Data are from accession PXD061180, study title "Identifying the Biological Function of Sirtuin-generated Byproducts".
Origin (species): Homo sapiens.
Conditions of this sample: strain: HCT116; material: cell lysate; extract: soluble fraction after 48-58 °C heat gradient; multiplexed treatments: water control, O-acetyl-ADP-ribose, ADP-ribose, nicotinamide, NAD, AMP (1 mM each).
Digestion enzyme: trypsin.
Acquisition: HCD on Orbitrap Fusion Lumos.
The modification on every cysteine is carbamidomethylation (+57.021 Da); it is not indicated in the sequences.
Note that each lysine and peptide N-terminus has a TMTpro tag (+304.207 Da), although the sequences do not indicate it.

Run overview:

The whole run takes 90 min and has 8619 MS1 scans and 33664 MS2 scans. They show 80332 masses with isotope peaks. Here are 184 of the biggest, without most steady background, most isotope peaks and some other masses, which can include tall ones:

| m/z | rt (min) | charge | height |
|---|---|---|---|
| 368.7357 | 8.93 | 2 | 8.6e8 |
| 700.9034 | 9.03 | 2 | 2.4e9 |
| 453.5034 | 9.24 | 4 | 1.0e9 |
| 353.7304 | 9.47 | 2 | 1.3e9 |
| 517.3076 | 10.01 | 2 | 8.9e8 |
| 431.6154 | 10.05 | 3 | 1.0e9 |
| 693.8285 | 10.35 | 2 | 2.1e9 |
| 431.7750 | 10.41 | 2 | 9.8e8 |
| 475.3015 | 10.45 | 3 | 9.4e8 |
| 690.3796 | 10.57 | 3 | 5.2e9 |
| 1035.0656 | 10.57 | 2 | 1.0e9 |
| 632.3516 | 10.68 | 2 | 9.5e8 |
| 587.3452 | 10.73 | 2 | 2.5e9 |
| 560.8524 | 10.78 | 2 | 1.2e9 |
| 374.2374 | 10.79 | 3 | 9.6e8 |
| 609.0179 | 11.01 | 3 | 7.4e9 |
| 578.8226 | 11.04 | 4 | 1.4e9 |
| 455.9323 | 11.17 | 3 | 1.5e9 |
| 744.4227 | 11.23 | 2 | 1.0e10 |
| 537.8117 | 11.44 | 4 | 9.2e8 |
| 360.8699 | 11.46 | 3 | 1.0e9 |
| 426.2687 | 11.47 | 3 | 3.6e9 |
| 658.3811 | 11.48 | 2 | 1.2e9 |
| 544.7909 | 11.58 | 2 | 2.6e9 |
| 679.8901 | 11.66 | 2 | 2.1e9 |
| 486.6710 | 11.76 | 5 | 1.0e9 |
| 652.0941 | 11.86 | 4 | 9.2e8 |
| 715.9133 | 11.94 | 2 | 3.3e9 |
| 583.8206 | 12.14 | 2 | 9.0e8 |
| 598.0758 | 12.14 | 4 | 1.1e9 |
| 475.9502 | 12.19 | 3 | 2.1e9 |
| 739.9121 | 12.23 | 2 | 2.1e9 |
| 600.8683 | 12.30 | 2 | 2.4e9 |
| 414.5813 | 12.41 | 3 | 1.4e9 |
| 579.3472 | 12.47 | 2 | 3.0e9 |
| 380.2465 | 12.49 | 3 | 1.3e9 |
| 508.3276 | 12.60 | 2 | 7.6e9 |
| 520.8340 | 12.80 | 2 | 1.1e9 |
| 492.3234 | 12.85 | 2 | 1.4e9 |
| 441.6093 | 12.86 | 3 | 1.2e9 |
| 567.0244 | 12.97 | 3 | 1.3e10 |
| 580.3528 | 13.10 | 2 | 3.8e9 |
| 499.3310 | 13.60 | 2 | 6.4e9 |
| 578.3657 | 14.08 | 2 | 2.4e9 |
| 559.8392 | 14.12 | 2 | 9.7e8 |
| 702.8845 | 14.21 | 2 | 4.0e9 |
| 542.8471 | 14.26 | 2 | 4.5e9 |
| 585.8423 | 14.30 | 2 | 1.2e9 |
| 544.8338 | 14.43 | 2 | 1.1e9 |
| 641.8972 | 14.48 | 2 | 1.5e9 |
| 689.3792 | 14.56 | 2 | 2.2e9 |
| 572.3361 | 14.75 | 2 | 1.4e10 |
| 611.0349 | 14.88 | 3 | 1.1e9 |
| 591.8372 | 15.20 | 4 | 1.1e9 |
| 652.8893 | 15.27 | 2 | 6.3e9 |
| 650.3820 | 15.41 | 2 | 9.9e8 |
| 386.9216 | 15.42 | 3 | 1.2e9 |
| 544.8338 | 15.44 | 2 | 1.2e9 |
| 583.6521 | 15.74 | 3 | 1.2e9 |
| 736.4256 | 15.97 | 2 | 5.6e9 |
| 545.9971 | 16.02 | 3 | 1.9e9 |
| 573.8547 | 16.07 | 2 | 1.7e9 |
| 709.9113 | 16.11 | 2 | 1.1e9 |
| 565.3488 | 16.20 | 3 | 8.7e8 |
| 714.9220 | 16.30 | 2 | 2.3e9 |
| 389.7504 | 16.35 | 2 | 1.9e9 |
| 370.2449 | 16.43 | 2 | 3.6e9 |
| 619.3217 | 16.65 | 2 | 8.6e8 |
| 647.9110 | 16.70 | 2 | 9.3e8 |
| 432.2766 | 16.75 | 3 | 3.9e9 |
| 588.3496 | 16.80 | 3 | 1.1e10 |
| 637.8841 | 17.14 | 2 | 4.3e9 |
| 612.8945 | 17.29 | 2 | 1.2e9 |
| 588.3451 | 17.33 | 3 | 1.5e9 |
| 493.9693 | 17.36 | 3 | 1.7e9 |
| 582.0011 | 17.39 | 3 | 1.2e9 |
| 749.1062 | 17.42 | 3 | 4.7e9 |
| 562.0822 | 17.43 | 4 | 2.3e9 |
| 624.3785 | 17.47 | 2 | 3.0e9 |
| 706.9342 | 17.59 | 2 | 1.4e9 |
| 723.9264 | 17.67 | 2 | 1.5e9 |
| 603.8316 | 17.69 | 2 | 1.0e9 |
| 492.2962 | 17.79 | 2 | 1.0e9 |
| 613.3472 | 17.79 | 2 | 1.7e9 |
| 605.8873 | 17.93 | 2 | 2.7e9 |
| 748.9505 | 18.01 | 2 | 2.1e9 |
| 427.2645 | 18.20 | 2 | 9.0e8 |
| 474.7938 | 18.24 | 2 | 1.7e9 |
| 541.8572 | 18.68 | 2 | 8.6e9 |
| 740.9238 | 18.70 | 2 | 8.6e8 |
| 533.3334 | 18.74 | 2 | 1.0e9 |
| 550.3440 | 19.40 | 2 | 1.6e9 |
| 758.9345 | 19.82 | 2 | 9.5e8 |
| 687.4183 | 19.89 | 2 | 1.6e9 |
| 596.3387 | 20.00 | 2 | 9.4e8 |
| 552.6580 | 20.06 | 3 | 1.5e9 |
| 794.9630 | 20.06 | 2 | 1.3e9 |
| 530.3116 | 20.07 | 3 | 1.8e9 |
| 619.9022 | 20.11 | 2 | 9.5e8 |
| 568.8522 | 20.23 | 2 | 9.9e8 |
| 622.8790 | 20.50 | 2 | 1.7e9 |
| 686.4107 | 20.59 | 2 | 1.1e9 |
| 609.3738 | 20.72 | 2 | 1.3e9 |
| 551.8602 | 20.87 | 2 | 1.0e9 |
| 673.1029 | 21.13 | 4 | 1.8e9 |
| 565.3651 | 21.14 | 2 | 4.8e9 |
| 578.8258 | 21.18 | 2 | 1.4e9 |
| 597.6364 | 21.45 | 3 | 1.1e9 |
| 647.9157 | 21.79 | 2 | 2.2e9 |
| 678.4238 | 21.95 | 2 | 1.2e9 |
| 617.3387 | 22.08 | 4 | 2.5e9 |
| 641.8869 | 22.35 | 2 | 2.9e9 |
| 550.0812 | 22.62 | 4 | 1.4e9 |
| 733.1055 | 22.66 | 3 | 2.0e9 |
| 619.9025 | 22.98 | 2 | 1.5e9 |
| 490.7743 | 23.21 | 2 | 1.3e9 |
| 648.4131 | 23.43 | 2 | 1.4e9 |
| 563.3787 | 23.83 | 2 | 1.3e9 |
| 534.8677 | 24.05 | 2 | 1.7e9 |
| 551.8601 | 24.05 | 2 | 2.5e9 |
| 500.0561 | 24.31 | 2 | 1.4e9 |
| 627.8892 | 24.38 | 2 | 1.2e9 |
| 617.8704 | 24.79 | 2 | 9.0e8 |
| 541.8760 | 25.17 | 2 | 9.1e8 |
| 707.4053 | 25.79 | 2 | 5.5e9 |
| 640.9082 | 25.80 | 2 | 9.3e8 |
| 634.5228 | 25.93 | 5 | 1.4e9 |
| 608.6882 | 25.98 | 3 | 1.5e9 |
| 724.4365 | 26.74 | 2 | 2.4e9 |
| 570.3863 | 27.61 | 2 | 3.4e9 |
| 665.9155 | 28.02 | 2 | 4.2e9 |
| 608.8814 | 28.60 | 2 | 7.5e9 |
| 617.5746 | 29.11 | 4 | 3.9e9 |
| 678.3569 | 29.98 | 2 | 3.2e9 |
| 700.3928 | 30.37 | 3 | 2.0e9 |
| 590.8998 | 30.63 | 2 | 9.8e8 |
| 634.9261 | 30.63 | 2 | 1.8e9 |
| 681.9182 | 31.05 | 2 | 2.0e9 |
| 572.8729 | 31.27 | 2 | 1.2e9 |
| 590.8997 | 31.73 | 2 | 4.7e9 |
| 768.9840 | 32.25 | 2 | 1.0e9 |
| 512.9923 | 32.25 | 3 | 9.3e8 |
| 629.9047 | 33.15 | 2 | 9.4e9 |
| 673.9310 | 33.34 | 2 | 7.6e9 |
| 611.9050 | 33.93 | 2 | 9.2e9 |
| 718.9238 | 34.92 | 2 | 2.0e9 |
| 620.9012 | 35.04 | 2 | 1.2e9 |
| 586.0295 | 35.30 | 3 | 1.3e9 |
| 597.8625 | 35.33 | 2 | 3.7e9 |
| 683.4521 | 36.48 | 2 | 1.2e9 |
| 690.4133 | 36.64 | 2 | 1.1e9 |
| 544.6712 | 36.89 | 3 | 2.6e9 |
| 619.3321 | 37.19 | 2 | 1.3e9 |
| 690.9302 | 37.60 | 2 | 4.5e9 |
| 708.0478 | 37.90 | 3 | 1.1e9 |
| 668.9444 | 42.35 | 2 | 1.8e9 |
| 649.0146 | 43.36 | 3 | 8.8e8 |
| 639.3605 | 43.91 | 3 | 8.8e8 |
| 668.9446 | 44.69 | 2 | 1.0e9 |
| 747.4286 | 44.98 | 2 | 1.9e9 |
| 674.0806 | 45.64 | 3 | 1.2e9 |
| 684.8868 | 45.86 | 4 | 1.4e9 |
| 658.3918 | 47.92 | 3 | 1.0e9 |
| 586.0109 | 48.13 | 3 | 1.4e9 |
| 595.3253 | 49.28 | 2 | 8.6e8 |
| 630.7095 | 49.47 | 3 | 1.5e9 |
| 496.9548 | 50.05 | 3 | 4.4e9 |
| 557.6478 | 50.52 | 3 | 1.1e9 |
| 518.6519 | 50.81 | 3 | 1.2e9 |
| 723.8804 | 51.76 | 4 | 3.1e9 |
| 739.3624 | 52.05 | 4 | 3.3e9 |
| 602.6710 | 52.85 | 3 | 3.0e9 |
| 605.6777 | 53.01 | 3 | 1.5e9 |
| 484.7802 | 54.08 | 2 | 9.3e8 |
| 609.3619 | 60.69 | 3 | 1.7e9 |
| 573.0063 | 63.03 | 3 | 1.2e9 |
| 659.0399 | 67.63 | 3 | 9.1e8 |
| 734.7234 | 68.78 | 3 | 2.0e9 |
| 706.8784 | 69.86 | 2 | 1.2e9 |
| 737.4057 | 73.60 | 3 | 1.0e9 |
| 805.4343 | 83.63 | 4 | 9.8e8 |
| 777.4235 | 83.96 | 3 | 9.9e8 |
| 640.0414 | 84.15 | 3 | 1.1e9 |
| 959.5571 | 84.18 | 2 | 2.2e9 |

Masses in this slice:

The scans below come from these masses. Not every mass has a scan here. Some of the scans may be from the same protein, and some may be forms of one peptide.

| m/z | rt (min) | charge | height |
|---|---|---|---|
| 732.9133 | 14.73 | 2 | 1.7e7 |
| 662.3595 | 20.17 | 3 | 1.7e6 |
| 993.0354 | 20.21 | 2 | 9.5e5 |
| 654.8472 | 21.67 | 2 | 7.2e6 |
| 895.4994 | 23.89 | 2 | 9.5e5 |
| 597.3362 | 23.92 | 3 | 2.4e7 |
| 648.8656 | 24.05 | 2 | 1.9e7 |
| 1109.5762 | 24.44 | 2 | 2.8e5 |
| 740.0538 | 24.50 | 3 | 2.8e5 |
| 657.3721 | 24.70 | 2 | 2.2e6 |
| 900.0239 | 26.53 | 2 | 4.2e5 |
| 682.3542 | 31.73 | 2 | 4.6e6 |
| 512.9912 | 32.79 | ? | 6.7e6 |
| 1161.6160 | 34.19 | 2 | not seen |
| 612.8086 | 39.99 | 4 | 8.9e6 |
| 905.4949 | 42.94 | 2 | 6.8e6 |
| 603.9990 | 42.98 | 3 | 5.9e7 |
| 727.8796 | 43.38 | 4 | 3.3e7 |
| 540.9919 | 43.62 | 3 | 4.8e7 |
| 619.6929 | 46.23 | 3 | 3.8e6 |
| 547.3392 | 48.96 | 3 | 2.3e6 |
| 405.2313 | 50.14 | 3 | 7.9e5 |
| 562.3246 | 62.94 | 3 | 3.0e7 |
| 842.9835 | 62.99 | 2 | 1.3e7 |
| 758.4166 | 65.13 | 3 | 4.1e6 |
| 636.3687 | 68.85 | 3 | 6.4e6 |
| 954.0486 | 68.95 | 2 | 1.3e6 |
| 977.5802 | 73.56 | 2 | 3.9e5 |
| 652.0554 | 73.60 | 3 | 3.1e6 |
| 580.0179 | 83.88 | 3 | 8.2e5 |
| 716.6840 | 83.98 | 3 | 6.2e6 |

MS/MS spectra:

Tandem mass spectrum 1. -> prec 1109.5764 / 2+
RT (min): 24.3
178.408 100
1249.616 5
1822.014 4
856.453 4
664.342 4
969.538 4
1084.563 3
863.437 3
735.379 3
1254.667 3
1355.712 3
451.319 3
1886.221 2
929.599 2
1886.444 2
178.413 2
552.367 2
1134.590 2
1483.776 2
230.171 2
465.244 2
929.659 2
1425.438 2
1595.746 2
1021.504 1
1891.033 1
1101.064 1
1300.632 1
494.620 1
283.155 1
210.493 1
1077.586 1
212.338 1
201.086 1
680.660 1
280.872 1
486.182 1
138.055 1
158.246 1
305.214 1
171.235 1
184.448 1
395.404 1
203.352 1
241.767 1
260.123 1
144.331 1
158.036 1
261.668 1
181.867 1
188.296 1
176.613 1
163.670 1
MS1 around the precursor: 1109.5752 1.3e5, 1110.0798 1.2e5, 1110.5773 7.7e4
Candidate: CAQAQTGIDLSGCTK (high, 99%)
From: Cell cycle and apoptosis regulator protein 2 (CCAR2, Q8N163)
Explained peaks:
b9 1249.62
y5 856.45
b3 664.34
y6 969.54
y7 1084.56
b5 863.44
b4 735.38
y9 1254.67
y10 1355.71
y1 451.32
y2 552.37
b8 1134.59
y11 1483.78
b1 465.24
b7 1021.50
prec-NH3++ 1101.06
tag ion 305.21

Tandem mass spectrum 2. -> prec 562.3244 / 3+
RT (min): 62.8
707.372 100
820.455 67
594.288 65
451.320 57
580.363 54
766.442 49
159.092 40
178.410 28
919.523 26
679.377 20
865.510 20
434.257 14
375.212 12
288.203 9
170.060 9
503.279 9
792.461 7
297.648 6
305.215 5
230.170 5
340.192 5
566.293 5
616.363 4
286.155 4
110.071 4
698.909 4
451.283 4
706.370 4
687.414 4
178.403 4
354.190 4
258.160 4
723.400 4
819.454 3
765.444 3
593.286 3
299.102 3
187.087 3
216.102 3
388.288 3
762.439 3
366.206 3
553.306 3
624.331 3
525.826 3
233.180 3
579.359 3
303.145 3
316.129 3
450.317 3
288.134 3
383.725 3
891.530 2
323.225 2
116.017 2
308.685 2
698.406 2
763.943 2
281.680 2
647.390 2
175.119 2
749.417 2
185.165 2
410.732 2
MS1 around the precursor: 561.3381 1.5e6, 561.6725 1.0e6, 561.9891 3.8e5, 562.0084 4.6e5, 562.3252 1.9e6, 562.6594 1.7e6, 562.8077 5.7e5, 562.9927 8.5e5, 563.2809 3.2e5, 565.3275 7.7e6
Candidate: ECIIVWEK (high, 99%)
From: E3 SUMO-protein ligase RanBP2 (RANBP2, P49792)
Explained peaks:
b3 707.37
b4 820.46
b2 594.29
y1 451.32
y2 580.36
y3 766.44
immonium W 159.09
b5 919.52
a3 679.38
y4 865.51
b1 434.26
y3-NH3++ 375.21
a4 792.46
tag ion 305.22
a2 566.29
internal-VW 286.16
internal-VW-CO 258.16
internal-WE 316.13
internal-WE-CO 288.13
y3++ 383.73
a5 891.53
y2-H2O++ 281.68
y3-NH3 749.42

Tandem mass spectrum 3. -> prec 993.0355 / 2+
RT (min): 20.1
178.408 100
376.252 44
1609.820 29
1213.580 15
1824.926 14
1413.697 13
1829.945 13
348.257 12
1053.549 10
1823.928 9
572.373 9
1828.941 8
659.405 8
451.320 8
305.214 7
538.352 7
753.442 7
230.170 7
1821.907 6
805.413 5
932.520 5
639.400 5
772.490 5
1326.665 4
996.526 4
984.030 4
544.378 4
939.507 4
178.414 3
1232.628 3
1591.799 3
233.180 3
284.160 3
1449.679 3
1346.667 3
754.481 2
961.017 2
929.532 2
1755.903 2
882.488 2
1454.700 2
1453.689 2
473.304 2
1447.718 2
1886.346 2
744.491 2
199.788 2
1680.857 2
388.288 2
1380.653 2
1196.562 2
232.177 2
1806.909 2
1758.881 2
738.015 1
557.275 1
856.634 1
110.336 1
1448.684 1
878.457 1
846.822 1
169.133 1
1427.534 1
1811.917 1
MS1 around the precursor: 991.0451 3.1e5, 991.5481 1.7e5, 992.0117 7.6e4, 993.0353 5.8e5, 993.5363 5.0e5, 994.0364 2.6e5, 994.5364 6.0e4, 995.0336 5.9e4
Candidate: APVSICGGGENTSK (high, 99%)
From: E3 ubiquitin-protein ligase Praja-1 (PJA1, Q8NG27)
Explained peaks:
b1 376.25
y13 1609.82
y9 1213.58
y11 1413.70
a1 348.26
y8 1053.55
b3 572.37
b4 659.41
y1 451.32
tag ion 305.21
y2 538.35
y4 753.44
y13++ 805.41
b6 932.52
y3 639.40
b5 772.49
y10 1326.67
y7 996.53
prec-H2O++ 984.03
a3 544.38
y6 939.51
b10 1232.63
y13-H2O 1591.80
internal-PVS 284.16
b11 1346.67
b5-H2O 754.48
y5 882.49
b2 473.30
b12 1447.72
a5 744.49
y9-NH3 1196.56
internal-PVSIC 557.28

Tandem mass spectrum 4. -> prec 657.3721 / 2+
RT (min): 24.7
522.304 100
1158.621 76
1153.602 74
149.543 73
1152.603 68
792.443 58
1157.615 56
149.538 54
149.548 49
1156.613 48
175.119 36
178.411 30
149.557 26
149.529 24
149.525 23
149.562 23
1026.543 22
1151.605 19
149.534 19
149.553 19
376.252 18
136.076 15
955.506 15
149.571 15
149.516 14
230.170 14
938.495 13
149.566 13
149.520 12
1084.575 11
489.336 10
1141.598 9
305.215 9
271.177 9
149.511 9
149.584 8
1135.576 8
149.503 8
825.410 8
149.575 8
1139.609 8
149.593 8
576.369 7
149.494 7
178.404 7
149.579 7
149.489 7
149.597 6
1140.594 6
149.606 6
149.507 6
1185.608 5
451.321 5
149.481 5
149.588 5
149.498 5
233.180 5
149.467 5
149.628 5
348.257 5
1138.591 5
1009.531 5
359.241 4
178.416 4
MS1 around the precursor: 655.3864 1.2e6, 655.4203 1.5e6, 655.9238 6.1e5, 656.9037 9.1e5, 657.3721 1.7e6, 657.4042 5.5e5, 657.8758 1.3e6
Candidate: ALSTDYALR (high, 99%)
From: Notchless protein homolog 1 (NLE1, Q9NVX2)
Explained peaks:
y4 522.30
b5 792.44
y1 175.12
b7 1026.54
b1 376.25
immonium Y 136.08
b6 955.51
y8 938.50
b2 489.34
tag ion 305.22
y2-NH3 271.18
y7 825.41
b3 576.37
a1 348.26
y3 359.24

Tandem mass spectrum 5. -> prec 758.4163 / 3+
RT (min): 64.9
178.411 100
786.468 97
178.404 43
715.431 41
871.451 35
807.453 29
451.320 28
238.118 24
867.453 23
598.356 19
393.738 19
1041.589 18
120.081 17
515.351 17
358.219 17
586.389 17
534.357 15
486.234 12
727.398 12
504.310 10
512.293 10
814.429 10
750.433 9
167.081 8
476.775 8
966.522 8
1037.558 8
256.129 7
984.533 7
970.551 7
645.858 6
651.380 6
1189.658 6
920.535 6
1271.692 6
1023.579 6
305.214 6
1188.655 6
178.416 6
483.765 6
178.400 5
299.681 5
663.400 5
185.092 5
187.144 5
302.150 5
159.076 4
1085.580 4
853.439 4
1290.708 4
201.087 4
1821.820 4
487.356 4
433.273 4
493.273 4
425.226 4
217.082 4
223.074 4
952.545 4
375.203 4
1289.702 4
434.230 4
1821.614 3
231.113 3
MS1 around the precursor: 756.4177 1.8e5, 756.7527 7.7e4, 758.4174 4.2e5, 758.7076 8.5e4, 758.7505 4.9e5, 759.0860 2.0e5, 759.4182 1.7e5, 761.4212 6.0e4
Candidate: PIAEAPSAFTLGSEM(+15.99)K (high, 99%)
From: E3 SUMO-protein ligase RanBP2 (RANBP2, P49792)
Explained peaks:
b5 786.47
b4 715.43
y5 871.45
y5-CH4SO 807.45
y1 451.32
internal-APS-H2O 238.12
y2 598.36
b8 1041.59
immonium F 120.08
b2 515.35
b3 586.39
y2-CH4SO 534.36
y3 727.40
y4 814.43
y4-CH4SO 750.43
internal-PS-H2O 167.08
y6-H2O 966.52
internal-APS 256.13
y6 984.53
b7 970.55
b9 isotope 1189.66
y6-CH4SO 920.54
b10-H2O 1271.69
b8-H2O 1023.58
tag ion 305.21
b9 1188.66
y6-H2O++ 483.77
y2++ 299.68
y3-CH4SO 663.40
internal-PS 185.09
internal-SA 159.08
y7 1085.58
y5-H2O 853.44
b10 isotope 1290.71
internal-AE 201.09
a2 487.36
internal-SE 217.08
b7-H2O 952.55
b10 1289.70

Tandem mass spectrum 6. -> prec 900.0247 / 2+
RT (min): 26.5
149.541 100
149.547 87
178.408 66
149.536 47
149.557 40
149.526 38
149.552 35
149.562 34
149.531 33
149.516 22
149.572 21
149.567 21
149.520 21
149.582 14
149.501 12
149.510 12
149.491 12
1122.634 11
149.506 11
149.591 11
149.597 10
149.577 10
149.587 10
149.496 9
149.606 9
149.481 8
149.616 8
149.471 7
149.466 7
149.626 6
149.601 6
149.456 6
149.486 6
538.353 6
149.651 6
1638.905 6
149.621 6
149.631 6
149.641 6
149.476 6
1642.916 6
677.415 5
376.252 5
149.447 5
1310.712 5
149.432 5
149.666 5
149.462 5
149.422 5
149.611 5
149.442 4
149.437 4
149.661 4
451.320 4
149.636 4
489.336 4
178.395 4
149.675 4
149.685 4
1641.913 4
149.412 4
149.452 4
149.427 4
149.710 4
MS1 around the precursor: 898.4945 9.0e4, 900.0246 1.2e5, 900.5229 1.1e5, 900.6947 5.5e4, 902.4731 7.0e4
Candidate: AISTPASSEISK (low, 50%); else something unlisted (low, 50%)
From: E3 SUMO-protein ligase RanBP2 (RANBP2, P49792), if the peptide is right
Explained peaks:
y8 1122.63
y2 538.35
b4 677.42
b1 376.25
y10 1310.71
y1 451.32
b2 489.34

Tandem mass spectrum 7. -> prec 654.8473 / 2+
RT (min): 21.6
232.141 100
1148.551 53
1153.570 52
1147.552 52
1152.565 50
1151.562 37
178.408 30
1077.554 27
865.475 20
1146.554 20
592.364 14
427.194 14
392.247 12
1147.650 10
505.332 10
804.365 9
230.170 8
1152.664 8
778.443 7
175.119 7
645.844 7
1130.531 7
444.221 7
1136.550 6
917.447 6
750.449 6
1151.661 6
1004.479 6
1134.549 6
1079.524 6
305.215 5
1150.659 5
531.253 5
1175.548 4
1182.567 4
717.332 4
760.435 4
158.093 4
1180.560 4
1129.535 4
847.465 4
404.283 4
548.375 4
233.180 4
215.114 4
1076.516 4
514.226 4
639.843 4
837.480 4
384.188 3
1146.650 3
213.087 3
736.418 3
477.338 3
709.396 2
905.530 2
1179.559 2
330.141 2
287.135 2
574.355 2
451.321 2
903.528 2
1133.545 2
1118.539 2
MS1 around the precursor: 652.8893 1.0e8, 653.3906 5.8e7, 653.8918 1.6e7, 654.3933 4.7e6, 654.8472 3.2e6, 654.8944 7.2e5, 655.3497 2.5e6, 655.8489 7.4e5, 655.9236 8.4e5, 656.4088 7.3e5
Candidate: SISWSPDGR (high, 99%)
From: Notchless protein homolog 1 (NLE1, Q9NVX2)
Explained peaks:
y2 232.14
b7 1077.55
b5 865.48
b3 592.36
y4-NH3 427.19
b1 392.25
b2 505.33
y7 804.37
b4 778.44
y1 175.12
prec-H2O++ 645.84
y4 444.22
y8 917.45
a4 750.45
tag ion 305.22
y5 531.25
y6 717.33
b4-H2O 760.44
y1-NH3 158.09
b5-H2O 847.47
y2-NH3 215.11
y5-NH3 514.23
a5 837.48
a2 477.34
y3-NH3 330.14
b3-H2O 574.36

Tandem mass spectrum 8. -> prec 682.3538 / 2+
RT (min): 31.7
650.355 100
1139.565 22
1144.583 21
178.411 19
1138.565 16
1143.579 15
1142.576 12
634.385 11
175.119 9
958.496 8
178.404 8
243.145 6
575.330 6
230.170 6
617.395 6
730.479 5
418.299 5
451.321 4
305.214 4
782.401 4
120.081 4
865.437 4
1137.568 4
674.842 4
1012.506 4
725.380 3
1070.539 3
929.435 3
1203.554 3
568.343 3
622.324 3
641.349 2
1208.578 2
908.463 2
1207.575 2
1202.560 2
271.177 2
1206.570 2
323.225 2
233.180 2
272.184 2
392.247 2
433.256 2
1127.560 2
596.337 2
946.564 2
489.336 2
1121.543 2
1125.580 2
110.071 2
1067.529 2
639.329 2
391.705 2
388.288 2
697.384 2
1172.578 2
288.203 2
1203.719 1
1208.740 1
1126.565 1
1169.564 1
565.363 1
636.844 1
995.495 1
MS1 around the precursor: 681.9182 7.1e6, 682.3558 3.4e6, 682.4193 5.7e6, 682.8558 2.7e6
Candidate: SGFEGM(+15.99)FIR (fairly high, 90%)
From: E3 SUMO-protein ligase RanBP2 (RANBP2, P49792)
Explained peaks:
prec-CH4SO++ 650.36
y1 175.12
y5-CH4SO 575.33
tag ion 305.21
b5 782.40
immonium F 120.08
b6-CH4SO 865.44
b7-CH4SO 1012.51
b4 725.38
b6 929.44
a3 568.34
y8-CH4SO 908.46
y2-NH3 271.18
b1 392.25
b3 596.34
y5 639.33
a4 697.38
y2 288.20

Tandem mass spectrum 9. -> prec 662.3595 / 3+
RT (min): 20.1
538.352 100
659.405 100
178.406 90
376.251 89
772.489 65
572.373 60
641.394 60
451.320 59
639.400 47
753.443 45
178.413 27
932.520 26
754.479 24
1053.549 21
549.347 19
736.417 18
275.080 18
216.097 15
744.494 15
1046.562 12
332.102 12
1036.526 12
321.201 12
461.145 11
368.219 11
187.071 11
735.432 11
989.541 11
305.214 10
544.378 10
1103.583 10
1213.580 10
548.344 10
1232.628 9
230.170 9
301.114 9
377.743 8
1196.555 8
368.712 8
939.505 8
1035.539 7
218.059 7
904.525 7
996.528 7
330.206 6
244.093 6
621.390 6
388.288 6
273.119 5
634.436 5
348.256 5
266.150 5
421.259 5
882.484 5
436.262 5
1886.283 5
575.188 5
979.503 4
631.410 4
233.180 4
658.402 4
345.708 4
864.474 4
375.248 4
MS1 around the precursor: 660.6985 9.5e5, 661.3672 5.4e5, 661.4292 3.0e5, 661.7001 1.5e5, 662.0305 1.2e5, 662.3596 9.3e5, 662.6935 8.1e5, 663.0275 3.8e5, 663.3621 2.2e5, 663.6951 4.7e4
The same neutral mass as scan 3, in a different charge state and at about the same time. Shared peaks include scan 3's y2, y3, y4, y5, y6, y7, y8 and y9.
Candidate: APVSICGGGENTSK (high, 99%)
From: E3 ubiquitin-protein ligase Praja-1 (PJA1, Q8NG27)
Explained peaks:
y2 538.35
b4 659.41
b1 376.25
b5 772.49
b3 572.37
b4-H2O 641.39
y1 451.32
y3 639.40
y4 753.44
b6 932.52
b5-H2O 754.48
y8 1053.55
y4-NH3 736.42
internal-CGG 275.08
internal-NT 216.10
a5 744.49
b8 1046.56
internal-CGGG 332.10
y8-NH3 1036.53
y4-H2O++ 368.22
internal-GE 187.07
y4-H2O 735.43
b7 989.54
tag ion 305.21
a3 544.38
b9 1103.58
y9 1213.58
b10 1232.63
internal-GEN 301.11
y9-NH3 1196.56
y4-NH3++ 368.71
y6 939.51
y8-H2O 1035.54
internal-CG 218.06
a6 904.53
y7 996.53
internal-EN 244.09
y3-H2O 621.39
a1 348.26
y5 882.48
y7-NH3 979.50
a4 631.41
y5-H2O 864.47

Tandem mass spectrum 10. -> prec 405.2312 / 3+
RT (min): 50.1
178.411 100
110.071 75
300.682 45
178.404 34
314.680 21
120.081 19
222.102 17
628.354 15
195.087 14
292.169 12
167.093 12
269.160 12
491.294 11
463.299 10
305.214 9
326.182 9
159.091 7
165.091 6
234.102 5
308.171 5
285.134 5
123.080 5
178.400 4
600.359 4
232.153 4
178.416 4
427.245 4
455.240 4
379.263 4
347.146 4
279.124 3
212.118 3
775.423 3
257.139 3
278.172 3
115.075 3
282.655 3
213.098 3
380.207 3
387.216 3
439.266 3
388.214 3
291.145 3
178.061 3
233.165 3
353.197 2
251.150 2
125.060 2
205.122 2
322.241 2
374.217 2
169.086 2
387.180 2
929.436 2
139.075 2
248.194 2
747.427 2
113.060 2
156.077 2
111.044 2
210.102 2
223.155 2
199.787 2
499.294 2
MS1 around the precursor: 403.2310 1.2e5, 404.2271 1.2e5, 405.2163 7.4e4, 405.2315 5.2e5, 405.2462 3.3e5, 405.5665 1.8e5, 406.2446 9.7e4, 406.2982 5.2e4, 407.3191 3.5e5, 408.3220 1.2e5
Candidate: WHFIGHL (fairly high, 95%)
From: Pyridoxal phosphate homeostasis protein (PLPBP, O94903)
Explained peaks:
immonium H 110.07
b2++ 314.68
immonium F 120.08
b2 628.35
y2 269.16
b1 491.29
a1 463.30
tag ion 305.21
y3 326.18
immonium W 159.09
y3-H2O 308.17
a2 600.36
internal-HFIG 455.24
b3 775.42
y4 439.27
b3++ 388.21
y2-H2O 251.15
a3 747.43

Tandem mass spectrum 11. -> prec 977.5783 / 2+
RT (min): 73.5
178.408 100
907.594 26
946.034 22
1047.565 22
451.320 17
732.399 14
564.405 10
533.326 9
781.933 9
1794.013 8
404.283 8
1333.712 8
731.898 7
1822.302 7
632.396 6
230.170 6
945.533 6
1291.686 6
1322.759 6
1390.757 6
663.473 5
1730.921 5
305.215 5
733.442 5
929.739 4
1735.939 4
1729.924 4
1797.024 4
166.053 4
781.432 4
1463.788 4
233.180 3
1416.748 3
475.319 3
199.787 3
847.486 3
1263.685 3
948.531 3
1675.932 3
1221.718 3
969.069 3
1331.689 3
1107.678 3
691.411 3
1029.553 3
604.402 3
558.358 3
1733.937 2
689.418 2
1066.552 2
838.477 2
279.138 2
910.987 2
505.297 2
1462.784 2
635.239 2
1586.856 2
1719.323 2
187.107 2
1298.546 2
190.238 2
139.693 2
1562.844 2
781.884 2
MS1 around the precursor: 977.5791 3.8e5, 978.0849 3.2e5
Candidate: VEVTNEAPFVLK (high, 99%)
From: Cadherin-3 (CDH3, P22223)
Explained peaks:
y5 907.59
b7 1047.57
y1 451.32
y2 564.41
b2 533.33
b1 404.28
b3 632.40
b9 1291.69
y9 1322.76
b10 1390.76
y3 663.47
tag ion 305.22
b4 733.44
b5 847.49
a9 1263.69
y8 1221.72
prec-NH3++ 969.07
y7 1107.68
b7-H2O 1029.55
a3 604.40

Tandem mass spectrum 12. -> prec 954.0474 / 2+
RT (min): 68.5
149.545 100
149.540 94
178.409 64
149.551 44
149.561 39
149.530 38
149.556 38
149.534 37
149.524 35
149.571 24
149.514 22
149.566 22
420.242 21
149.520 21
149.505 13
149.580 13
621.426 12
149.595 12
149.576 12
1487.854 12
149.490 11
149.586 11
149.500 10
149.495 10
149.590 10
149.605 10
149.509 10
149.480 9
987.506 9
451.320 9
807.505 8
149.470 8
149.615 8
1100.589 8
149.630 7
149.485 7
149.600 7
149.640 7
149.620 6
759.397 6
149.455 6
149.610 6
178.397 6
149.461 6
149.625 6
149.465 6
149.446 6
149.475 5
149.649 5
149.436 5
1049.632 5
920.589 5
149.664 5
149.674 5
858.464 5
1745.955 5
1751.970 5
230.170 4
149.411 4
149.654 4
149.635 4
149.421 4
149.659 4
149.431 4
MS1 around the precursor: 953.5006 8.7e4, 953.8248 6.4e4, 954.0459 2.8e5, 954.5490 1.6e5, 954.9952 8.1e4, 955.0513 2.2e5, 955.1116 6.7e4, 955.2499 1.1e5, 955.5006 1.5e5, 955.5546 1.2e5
Candidate: DPNQVELWGLK (fairly high, 90%)
From: Kunitz-type protease inhibitor 1 (SPINT1, O43278)
Explained peaks:
b1 420.24
y3 621.43
y10 1487.85
b6 987.51
y1 451.32
y4 807.51
b7 1100.59
b4 759.40
y6 1049.63
y5 920.59
b5 858.46

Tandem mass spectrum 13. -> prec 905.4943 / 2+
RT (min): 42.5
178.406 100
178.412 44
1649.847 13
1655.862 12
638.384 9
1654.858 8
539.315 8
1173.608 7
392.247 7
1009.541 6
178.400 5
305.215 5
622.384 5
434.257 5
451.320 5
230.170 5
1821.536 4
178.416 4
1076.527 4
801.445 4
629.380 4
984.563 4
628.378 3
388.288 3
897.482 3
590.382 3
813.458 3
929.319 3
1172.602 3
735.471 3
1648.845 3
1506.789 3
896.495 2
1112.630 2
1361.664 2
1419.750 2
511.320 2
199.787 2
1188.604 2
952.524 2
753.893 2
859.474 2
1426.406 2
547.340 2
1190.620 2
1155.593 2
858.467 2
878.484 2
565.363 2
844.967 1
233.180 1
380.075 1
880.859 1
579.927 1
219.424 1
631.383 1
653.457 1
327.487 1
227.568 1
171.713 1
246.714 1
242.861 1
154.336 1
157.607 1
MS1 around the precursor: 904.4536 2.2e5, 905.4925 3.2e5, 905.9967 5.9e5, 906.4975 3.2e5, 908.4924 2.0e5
Candidate: SFVYGGCLGNK (high, 99%)
From: Kunitz-type protease inhibitor 1 (SPINT1, O43278)
Explained peaks:
b3 638.38
b2 539.32
b1 392.25
y7 1009.54
tag ion 305.22
y3 622.38
y1 451.32
b4 801.45
b6-H2O 897.48
y8 1172.60
y4 735.47
prec-H2O++ 896.50
a2 511.32
b8 1188.60
y6 952.52
b5 858.47
y2 565.36

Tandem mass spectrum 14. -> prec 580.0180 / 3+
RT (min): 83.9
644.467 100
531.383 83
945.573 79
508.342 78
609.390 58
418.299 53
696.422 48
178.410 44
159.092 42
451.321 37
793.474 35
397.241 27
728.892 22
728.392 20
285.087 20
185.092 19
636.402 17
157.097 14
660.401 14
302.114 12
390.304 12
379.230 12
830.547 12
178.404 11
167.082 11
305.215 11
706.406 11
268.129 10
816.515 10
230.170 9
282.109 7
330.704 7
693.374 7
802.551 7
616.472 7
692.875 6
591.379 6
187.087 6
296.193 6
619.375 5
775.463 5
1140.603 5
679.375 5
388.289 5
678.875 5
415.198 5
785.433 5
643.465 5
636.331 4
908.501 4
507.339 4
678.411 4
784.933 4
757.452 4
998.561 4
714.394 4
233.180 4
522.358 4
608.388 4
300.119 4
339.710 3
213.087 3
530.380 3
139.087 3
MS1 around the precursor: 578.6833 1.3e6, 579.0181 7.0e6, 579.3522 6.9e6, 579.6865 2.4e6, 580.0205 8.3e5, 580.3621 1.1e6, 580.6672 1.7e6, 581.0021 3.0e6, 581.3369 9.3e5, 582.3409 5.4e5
Candidate: ILLWDPSTGK (high, 99%)
From: Notchless protein homolog 1 (NLE1, Q9NVX2)
Explained peaks:
b3 644.47
b2 531.38
b5 945.57
y2 508.34
y3 609.39
b1 418.30
y4 696.42
immonium W 159.09
y1 451.32
y5 793.47
y5++ 397.24
internal-PS 185.09
internal-PS-CO 157.10
internal-WD 302.11
a1 390.30
b4 830.55
internal-PS-H2O 167.08
tag ion 305.22
internal-DPS-H2O 282.11
a4 802.55
a3 616.47
y3-H2O 591.38
y3-H2O++ 296.19
y5-H2O 775.46
internal-LWD 415.20
y6 908.50
y4-H2O 678.41
internal-DPS 300.12
y4-H2O++ 339.71
internal-DP 213.09

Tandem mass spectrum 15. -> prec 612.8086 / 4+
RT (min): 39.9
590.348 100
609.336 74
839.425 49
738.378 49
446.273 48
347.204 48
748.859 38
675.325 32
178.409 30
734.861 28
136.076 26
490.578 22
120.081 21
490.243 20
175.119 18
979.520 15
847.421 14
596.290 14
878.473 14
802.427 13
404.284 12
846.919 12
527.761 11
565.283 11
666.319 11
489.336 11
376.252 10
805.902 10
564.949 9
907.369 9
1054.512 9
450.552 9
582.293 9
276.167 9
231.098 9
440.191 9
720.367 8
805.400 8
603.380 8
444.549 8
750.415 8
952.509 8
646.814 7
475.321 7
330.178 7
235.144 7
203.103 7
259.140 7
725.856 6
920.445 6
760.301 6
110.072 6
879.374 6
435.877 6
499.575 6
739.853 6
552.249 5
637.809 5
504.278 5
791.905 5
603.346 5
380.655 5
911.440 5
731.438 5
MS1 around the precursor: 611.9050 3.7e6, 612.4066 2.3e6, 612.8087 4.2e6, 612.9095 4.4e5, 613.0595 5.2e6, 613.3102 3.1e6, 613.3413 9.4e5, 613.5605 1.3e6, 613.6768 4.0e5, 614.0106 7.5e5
Candidate: VADPDHDHTGFLTEYVATR (high, 99%)
From: Mitogen-activated protein kinase 1 (MAPK1, P28482)
Explained peaks:
b3 590.35
y5 609.34
y7 839.43
y6 738.38
y4 446.27
y3 347.20
b11++ 748.86
b10++ 675.33
immonium Y 136.08
immonium F 120.08
y1 175.12
b13-H2O++ isotope 847.42
b8++ 596.29
b5 802.43
b1 404.28
b13-H2O++ 846.92
b7++ 527.76
b10-H2O++ 666.32
b12++ isotope 805.90
b7 1054.51
b10+++ 450.55
y2 276.17
internal-TE 231.10
y6-H2O 720.37
b12++ 805.40
y8 952.51
b9++ 646.81
b2 475.32
y3-NH3 330.18
internal-TE-CO 203.10
y2-NH3 259.14
b14++ 920.45
immonium H 110.07
b11+++ 499.58
b11-H2O++ 739.85
b9-H2O++ 637.81
b14-H2O++ 911.44

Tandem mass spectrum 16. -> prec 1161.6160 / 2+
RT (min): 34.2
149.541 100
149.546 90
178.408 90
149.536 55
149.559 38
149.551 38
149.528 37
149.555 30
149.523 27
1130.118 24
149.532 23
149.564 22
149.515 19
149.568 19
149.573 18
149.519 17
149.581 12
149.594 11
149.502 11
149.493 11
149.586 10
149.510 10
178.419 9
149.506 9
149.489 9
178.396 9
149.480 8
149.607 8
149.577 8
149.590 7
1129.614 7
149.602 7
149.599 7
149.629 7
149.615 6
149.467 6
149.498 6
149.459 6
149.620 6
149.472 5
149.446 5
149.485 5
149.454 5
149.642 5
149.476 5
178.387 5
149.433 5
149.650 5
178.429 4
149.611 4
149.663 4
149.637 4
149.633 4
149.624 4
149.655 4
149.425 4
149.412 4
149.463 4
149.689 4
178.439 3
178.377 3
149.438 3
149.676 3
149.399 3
Candidate: unassigned

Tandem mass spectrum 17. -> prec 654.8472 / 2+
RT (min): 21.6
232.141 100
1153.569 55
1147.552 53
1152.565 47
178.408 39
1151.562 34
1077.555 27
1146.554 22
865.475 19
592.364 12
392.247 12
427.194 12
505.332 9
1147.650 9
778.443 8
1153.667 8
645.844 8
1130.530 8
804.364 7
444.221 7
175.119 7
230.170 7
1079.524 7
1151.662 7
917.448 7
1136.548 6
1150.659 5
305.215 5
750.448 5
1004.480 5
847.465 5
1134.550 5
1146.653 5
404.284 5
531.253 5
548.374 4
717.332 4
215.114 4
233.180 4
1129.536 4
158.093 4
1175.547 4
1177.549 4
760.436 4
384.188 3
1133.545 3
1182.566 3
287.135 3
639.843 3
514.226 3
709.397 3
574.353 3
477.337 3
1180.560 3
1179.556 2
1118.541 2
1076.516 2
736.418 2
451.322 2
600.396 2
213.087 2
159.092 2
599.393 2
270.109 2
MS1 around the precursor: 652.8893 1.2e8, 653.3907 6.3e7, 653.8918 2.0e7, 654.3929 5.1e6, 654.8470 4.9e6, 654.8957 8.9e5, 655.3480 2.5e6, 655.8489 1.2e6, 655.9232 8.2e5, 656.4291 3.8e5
Same precursor as scan 7 and at about the same time. The peaks in common include scan 7's b7, y1, y2, y4, y5, y6, y7 and y8.
Candidate: SISWSPDGR (high, 99%)
From: Notchless protein homolog 1 (NLE1, Q9NVX2)
Explained peaks:
y2 232.14
b7 1077.56
b5 865.48
b3 592.36
b1 392.25
y4-NH3 427.19
b2 505.33
b4 778.44
prec-H2O++ 645.84
y7 804.36
y4 444.22
y1 175.12
y8 917.45
tag ion 305.22
a4 750.45
b5-H2O 847.47
y5 531.25
y6 717.33
y2-NH3 215.11
y1-NH3 158.09
b4-H2O 760.44
y5-NH3 514.23
b3-H2O 574.35
a2 477.34
internal-PD 213.09
immonium W 159.09
internal-PDG 270.11

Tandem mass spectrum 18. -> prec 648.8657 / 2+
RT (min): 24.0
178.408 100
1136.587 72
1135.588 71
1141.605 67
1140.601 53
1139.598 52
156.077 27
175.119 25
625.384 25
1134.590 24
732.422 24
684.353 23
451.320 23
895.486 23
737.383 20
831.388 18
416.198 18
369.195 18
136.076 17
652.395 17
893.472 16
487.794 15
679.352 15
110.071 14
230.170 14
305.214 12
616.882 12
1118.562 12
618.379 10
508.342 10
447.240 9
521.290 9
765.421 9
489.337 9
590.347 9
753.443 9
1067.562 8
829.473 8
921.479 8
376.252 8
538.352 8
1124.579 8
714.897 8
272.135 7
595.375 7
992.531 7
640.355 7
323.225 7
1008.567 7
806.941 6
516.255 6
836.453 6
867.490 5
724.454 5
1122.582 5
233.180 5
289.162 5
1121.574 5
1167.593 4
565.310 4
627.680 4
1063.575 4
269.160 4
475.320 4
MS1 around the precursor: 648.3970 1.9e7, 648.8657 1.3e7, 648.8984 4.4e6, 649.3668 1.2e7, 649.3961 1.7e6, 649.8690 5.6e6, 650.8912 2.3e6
Candidate: ALENYINR (high, 99%)
From: U6 snRNA-associated Sm-like protein LSm8 (LSM8, O95777)
Explained peaks:
y1 175.12
b4 732.42
b5 895.49
immonium Y 136.08
y5 679.35
tag ion 305.21
b3 618.38
b2 489.34
y7 921.48
b1 376.25
y2-NH3 272.14
prec-NH3++ 640.36
b6 1008.57
a5 867.49
y2 289.16
y4 565.31

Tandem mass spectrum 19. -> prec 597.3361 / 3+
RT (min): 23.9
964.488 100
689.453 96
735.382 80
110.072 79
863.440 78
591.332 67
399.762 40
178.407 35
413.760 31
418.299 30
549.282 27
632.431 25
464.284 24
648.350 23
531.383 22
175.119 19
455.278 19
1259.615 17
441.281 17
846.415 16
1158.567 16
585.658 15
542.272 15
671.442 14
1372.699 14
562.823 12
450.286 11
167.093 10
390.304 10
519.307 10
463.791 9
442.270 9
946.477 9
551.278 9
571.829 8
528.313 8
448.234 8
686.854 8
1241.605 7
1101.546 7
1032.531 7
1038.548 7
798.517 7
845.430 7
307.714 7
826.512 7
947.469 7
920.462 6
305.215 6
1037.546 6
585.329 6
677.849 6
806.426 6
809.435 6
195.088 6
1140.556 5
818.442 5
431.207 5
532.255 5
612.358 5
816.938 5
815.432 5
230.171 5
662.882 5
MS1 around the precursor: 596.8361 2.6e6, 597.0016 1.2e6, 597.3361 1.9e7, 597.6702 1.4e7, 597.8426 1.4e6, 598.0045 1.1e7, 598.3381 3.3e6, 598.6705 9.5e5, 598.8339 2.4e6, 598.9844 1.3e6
Candidate: ILTGHTQSVTCLR (high, 99%)
From: Notchless protein homolog 1 (NLE1, Q9NVX2)
Explained peaks:
y8 964.49
b4 689.45
y6 735.38
immonium H 110.07
y7 863.44
prec-H2O+++ 591.33
b5++ 413.76
b1 418.30
y4 549.28
b3 632.43
b6++ 464.28
y5 648.35
b2 531.38
y1 175.12
b6-H2O++ 455.28
y11 1259.62
y7-NH3 846.42
y10 1158.57
y9-H2O++ 542.27
b4-H2O 671.44
y12 1372.70
b8-H2O++ 562.82
internal-GH-CO 167.09
a1 390.30
b7-H2O++ 519.31
y8-H2O 946.48
y9++ 551.28
b8++ 571.83
b7++ 528.31
y3 448.23
y12++ 686.85
y11-H2O 1241.61
y9 1101.55
a5 798.52
y7-H2O 845.43
b5 826.51
y8-NH3 947.47
tag ion 305.22
y12-H2O++ 677.85
internal-GH 195.09
y10-H2O 1140.56
y3-NH3 431.21
y4-NH3 532.26
b9-H2O++ 612.36
b10-H2O++ 662.88

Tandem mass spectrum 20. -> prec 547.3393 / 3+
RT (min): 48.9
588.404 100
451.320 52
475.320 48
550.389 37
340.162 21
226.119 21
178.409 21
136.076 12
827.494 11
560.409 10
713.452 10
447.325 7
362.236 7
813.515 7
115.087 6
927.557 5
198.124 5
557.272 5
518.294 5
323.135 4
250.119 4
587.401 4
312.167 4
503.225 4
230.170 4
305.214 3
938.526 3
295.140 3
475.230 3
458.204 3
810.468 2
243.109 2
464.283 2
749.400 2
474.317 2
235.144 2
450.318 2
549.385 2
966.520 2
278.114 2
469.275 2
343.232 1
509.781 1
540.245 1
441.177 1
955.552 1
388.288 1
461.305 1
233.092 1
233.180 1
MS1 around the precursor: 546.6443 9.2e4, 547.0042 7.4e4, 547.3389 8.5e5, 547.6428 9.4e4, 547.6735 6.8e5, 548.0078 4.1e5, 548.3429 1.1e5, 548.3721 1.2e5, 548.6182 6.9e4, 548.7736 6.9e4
Candidate: GLIPQNYVK (high, 99%)
From: Rho GTPase-activating protein 10 (ARHGAP10, A1A4S6)
Explained peaks:
b3 588.40
y1 451.32
b2 475.32
y2 550.39
internal-PQN 340.16
internal-PQ 226.12
immonium Y 136.08
y4 827.49
a3 560.41
y3 713.45
a2 447.33
b1 362.24
b5 813.52
b6 927.56
internal-PQ-CO 198.12
y6-NH3++ 518.29
internal-NY-CO 250.12
internal-PQNY 503.23
tag ion 305.21
y5-NH3 938.53
y4-NH3 810.47
internal-QN 243.11
internal-NY 278.11
y5 955.55

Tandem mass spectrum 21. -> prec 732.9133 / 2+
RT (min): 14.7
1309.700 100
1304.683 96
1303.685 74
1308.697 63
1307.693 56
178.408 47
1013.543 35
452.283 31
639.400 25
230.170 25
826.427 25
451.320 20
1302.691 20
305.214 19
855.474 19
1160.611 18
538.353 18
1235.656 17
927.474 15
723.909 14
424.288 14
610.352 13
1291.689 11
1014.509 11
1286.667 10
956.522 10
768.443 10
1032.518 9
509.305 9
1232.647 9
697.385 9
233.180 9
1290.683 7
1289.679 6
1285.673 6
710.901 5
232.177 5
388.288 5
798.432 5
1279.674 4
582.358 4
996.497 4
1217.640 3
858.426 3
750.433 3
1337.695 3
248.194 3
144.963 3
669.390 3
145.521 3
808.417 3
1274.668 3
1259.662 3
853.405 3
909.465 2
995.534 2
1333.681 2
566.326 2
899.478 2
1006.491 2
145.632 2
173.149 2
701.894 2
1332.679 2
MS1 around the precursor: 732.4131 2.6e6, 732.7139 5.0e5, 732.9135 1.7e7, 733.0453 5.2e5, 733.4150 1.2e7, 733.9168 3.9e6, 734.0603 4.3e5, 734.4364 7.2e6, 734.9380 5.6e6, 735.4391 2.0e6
Candidate: FGTSETSK (high, 99%)
From: E3 SUMO-protein ligase RanBP2 (RANBP2, P49792)
Explained peaks:
y7 1013.54
b1 452.28
y3 639.40
b5 826.43
y1 451.32
tag ion 305.21
y5 855.47
y2 538.35
b6 927.47
prec-H2O++ 723.91
a1 424.29
b3 610.35
b7 1014.51
y6 956.52
y4 768.44
b2 509.31
b4 697.39
a5 798.43
a3 582.36
b7-H2O 996.50
y4-H2O 750.43
a4 669.39
b5-H2O 808.42
b6-H2O 909.47
y7-H2O 995.53
a6 899.48

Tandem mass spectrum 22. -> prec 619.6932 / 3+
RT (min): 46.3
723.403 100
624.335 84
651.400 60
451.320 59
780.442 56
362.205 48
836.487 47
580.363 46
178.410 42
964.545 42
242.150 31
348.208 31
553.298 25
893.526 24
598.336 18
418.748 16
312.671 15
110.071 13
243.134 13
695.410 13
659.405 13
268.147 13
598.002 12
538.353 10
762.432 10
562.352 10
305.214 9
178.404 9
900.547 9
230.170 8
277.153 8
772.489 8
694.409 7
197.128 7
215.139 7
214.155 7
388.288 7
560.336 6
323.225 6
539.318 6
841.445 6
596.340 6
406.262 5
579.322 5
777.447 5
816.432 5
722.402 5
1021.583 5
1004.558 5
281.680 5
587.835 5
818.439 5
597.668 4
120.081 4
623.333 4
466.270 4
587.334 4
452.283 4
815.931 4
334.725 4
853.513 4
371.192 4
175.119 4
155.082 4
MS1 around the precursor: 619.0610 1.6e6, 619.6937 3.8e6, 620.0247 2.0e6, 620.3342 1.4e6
Candidate: TM(+15.99)AVLQIEAEK (high, 99%)
From: NADH dehydrogenase [ubiquinone] 1 beta subcomplex subunit 5, mitochondrial (NDUFB5, O43674)
Explained peaks:
b4 723.40
b3 624.34
y3 651.40
y1 451.32
y4 780.44
b5 836.49
y2 580.36
b6 964.55
internal-LQ 242.15
b2 553.30
y5 893.53
internal-IE 243.13
a4 695.41
b4-CH4SO 659.41
y4-H2O 762.43
y2-H2O 562.35
tag ion 305.21
b6-CH4SO 900.55
b5-CH4SO 772.49
internal-IE-CO 215.14
internal-LQ-CO 214.16
b3-CH4SO 560.34
a3 596.34
b1 406.26
y6 1021.58
y6-NH3 1004.56
y2-H2O++ 281.68
internal-QIE 371.19

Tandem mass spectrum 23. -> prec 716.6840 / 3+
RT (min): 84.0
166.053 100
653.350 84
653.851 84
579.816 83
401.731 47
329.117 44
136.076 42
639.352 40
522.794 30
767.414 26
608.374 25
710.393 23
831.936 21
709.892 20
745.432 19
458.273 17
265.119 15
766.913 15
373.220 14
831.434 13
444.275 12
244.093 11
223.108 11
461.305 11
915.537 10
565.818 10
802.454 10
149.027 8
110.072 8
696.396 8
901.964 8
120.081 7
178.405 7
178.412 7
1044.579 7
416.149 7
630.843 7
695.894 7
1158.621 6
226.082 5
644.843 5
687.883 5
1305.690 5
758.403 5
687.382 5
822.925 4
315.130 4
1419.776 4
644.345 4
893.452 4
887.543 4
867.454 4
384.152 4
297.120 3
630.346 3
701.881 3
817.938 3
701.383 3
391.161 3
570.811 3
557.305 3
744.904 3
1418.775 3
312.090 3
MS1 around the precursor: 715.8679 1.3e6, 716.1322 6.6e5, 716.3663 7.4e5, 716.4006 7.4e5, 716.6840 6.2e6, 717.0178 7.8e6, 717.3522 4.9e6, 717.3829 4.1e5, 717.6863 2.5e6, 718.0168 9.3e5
Candidate: GVFHGIENFINEASYM(+15.99) (high, 99%)
From: Glutamate dehydrogenase 1, mitochondrial (GLUD1, P00367) (or a close relative)
Explained peaks:
y1 166.05
b9++ 653.35
b9++ isotope 653.85
b8++ 579.82
b5++ 401.73
y2 329.12
immonium Y 136.08
b7++ 522.79
b11++ isotope 767.41
b3 608.37
b10++ isotope 710.39
b12++ isotope 831.94
b10++ 709.89
b4 745.43
b6++ 458.27
y2-CH4SO 265.12
b11++ 766.91
b4++ 373.22
b12++ 831.43
internal-EN 244.09
b2 461.31
b6 915.54
b5 802.45
immonium H 110.07
b14-NH3++ 901.96
immonium F 120.08
b7 1044.58
y3 416.15
b8 1158.62
internal-EN-H2O 226.08
b9-NH3++ 644.84
b9 1305.69
b11-NH3++ 758.40
b12-NH3++ 822.93
internal-NEA 315.13
b10 isotope 1419.78
b9-H2O++ 644.35
a6 887.54
internal-NEA-H2O 297.12
b10-NH3++ isotope 701.88
b10-NH3++ 701.38
internal-ENF 391.16
b8-H2O++ 570.81
b10 1418.78

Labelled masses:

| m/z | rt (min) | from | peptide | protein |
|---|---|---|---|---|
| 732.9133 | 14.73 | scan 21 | FGTSETSK | RANBP2 |
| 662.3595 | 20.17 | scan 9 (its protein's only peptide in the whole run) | APVSICGGGENTSK | PJA1 (rests on one peptide) |
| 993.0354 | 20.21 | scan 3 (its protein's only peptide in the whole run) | APVSICGGGENTSK | PJA1 (rests on one peptide) |
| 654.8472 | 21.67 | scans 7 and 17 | SISWSPDGR | NLE1 |
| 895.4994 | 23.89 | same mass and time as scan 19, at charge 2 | ILTGHTQSVTCLR | NLE1 |
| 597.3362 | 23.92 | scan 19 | ILTGHTQSVTCLR | NLE1 |
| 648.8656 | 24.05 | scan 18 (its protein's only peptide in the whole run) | ALENYINR | LSM8 (rests on one peptide) |
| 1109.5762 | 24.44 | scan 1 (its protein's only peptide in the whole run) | CAQAQTGIDLSGCTK | CCAR2 (rests on one peptide) |
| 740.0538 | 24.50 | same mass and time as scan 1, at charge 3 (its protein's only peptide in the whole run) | CAQAQTGIDLSGCTK | CCAR2 (rests on one peptide) |
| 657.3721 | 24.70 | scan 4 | ALSTDYALR | NLE1 |
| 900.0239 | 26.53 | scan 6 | AISTPASSEISK (uncertain) | RANBP2, if the peptide is right |
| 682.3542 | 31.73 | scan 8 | SGFEGM(+15.99)FIR | RANBP2 |
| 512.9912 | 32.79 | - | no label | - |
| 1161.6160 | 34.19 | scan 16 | no label | - |
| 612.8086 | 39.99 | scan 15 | VADPDHDHTGFLTEYVATR | MAPK1 |
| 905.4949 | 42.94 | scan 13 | SFVYGGCLGNK | SPINT1 |
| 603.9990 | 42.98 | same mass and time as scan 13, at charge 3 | SFVYGGCLGNK | SPINT1 |
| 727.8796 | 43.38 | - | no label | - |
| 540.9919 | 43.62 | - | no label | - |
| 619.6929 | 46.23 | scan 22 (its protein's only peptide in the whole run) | TM(+15.99)AVLQIEAEK | NDUFB5 (rests on one peptide) |
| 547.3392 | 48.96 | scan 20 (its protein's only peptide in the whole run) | GLIPQNYVK | ARHGAP10 (rests on one peptide) |
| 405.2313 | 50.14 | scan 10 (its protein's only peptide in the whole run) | WHFIGHL | PLPBP (rests on one peptide) |
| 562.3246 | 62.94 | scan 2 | ECIIVWEK | RANBP2 |
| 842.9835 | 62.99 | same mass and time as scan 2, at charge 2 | ECIIVWEK | RANBP2 |
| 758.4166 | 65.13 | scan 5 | PIAEAPSAFTLGSEM(+15.99)K | RANBP2 |
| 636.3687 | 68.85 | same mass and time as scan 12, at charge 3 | DPNQVELWGLK | SPINT1 |
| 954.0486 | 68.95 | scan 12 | DPNQVELWGLK | SPINT1 |
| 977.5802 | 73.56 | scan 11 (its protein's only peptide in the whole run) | VEVTNEAPFVLK | CDH3 (rests on one peptide) |
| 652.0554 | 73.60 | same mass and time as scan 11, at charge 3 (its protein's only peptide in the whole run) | VEVTNEAPFVLK | CDH3 (rests on one peptide) |
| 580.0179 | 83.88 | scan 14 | ILLWDPSTGK | NLE1 |
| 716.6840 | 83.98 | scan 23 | GVFHGIENFINEASYM(+15.99) | GLUD1 (or a close relative) |

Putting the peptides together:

- Scans 2, 5, 8 and 21: 4 peptides of E3 SUMO-protein ligase RanBP2 (RANBP2, P49792). These scans cover residues 1523-1530, 1773-1781, 1813-1828 and 2709-2716 of its 3224 residues. Scan 6 may belong here too.
- Scans 4, 7, 14, 17 and 19: 4 peptides of Notchless protein homolog 1 (NLE1, Q9NVX2). These scans cover residues 161-169, 180-189, 241-253 and 294-302 of its 485 residues.
- Scans 12 and 13: 2 peptides of Kunitz-type protease inhibitor 1 (SPINT1, O43278). These scans cover residues 204-214 and 277-287 of its 529 residues.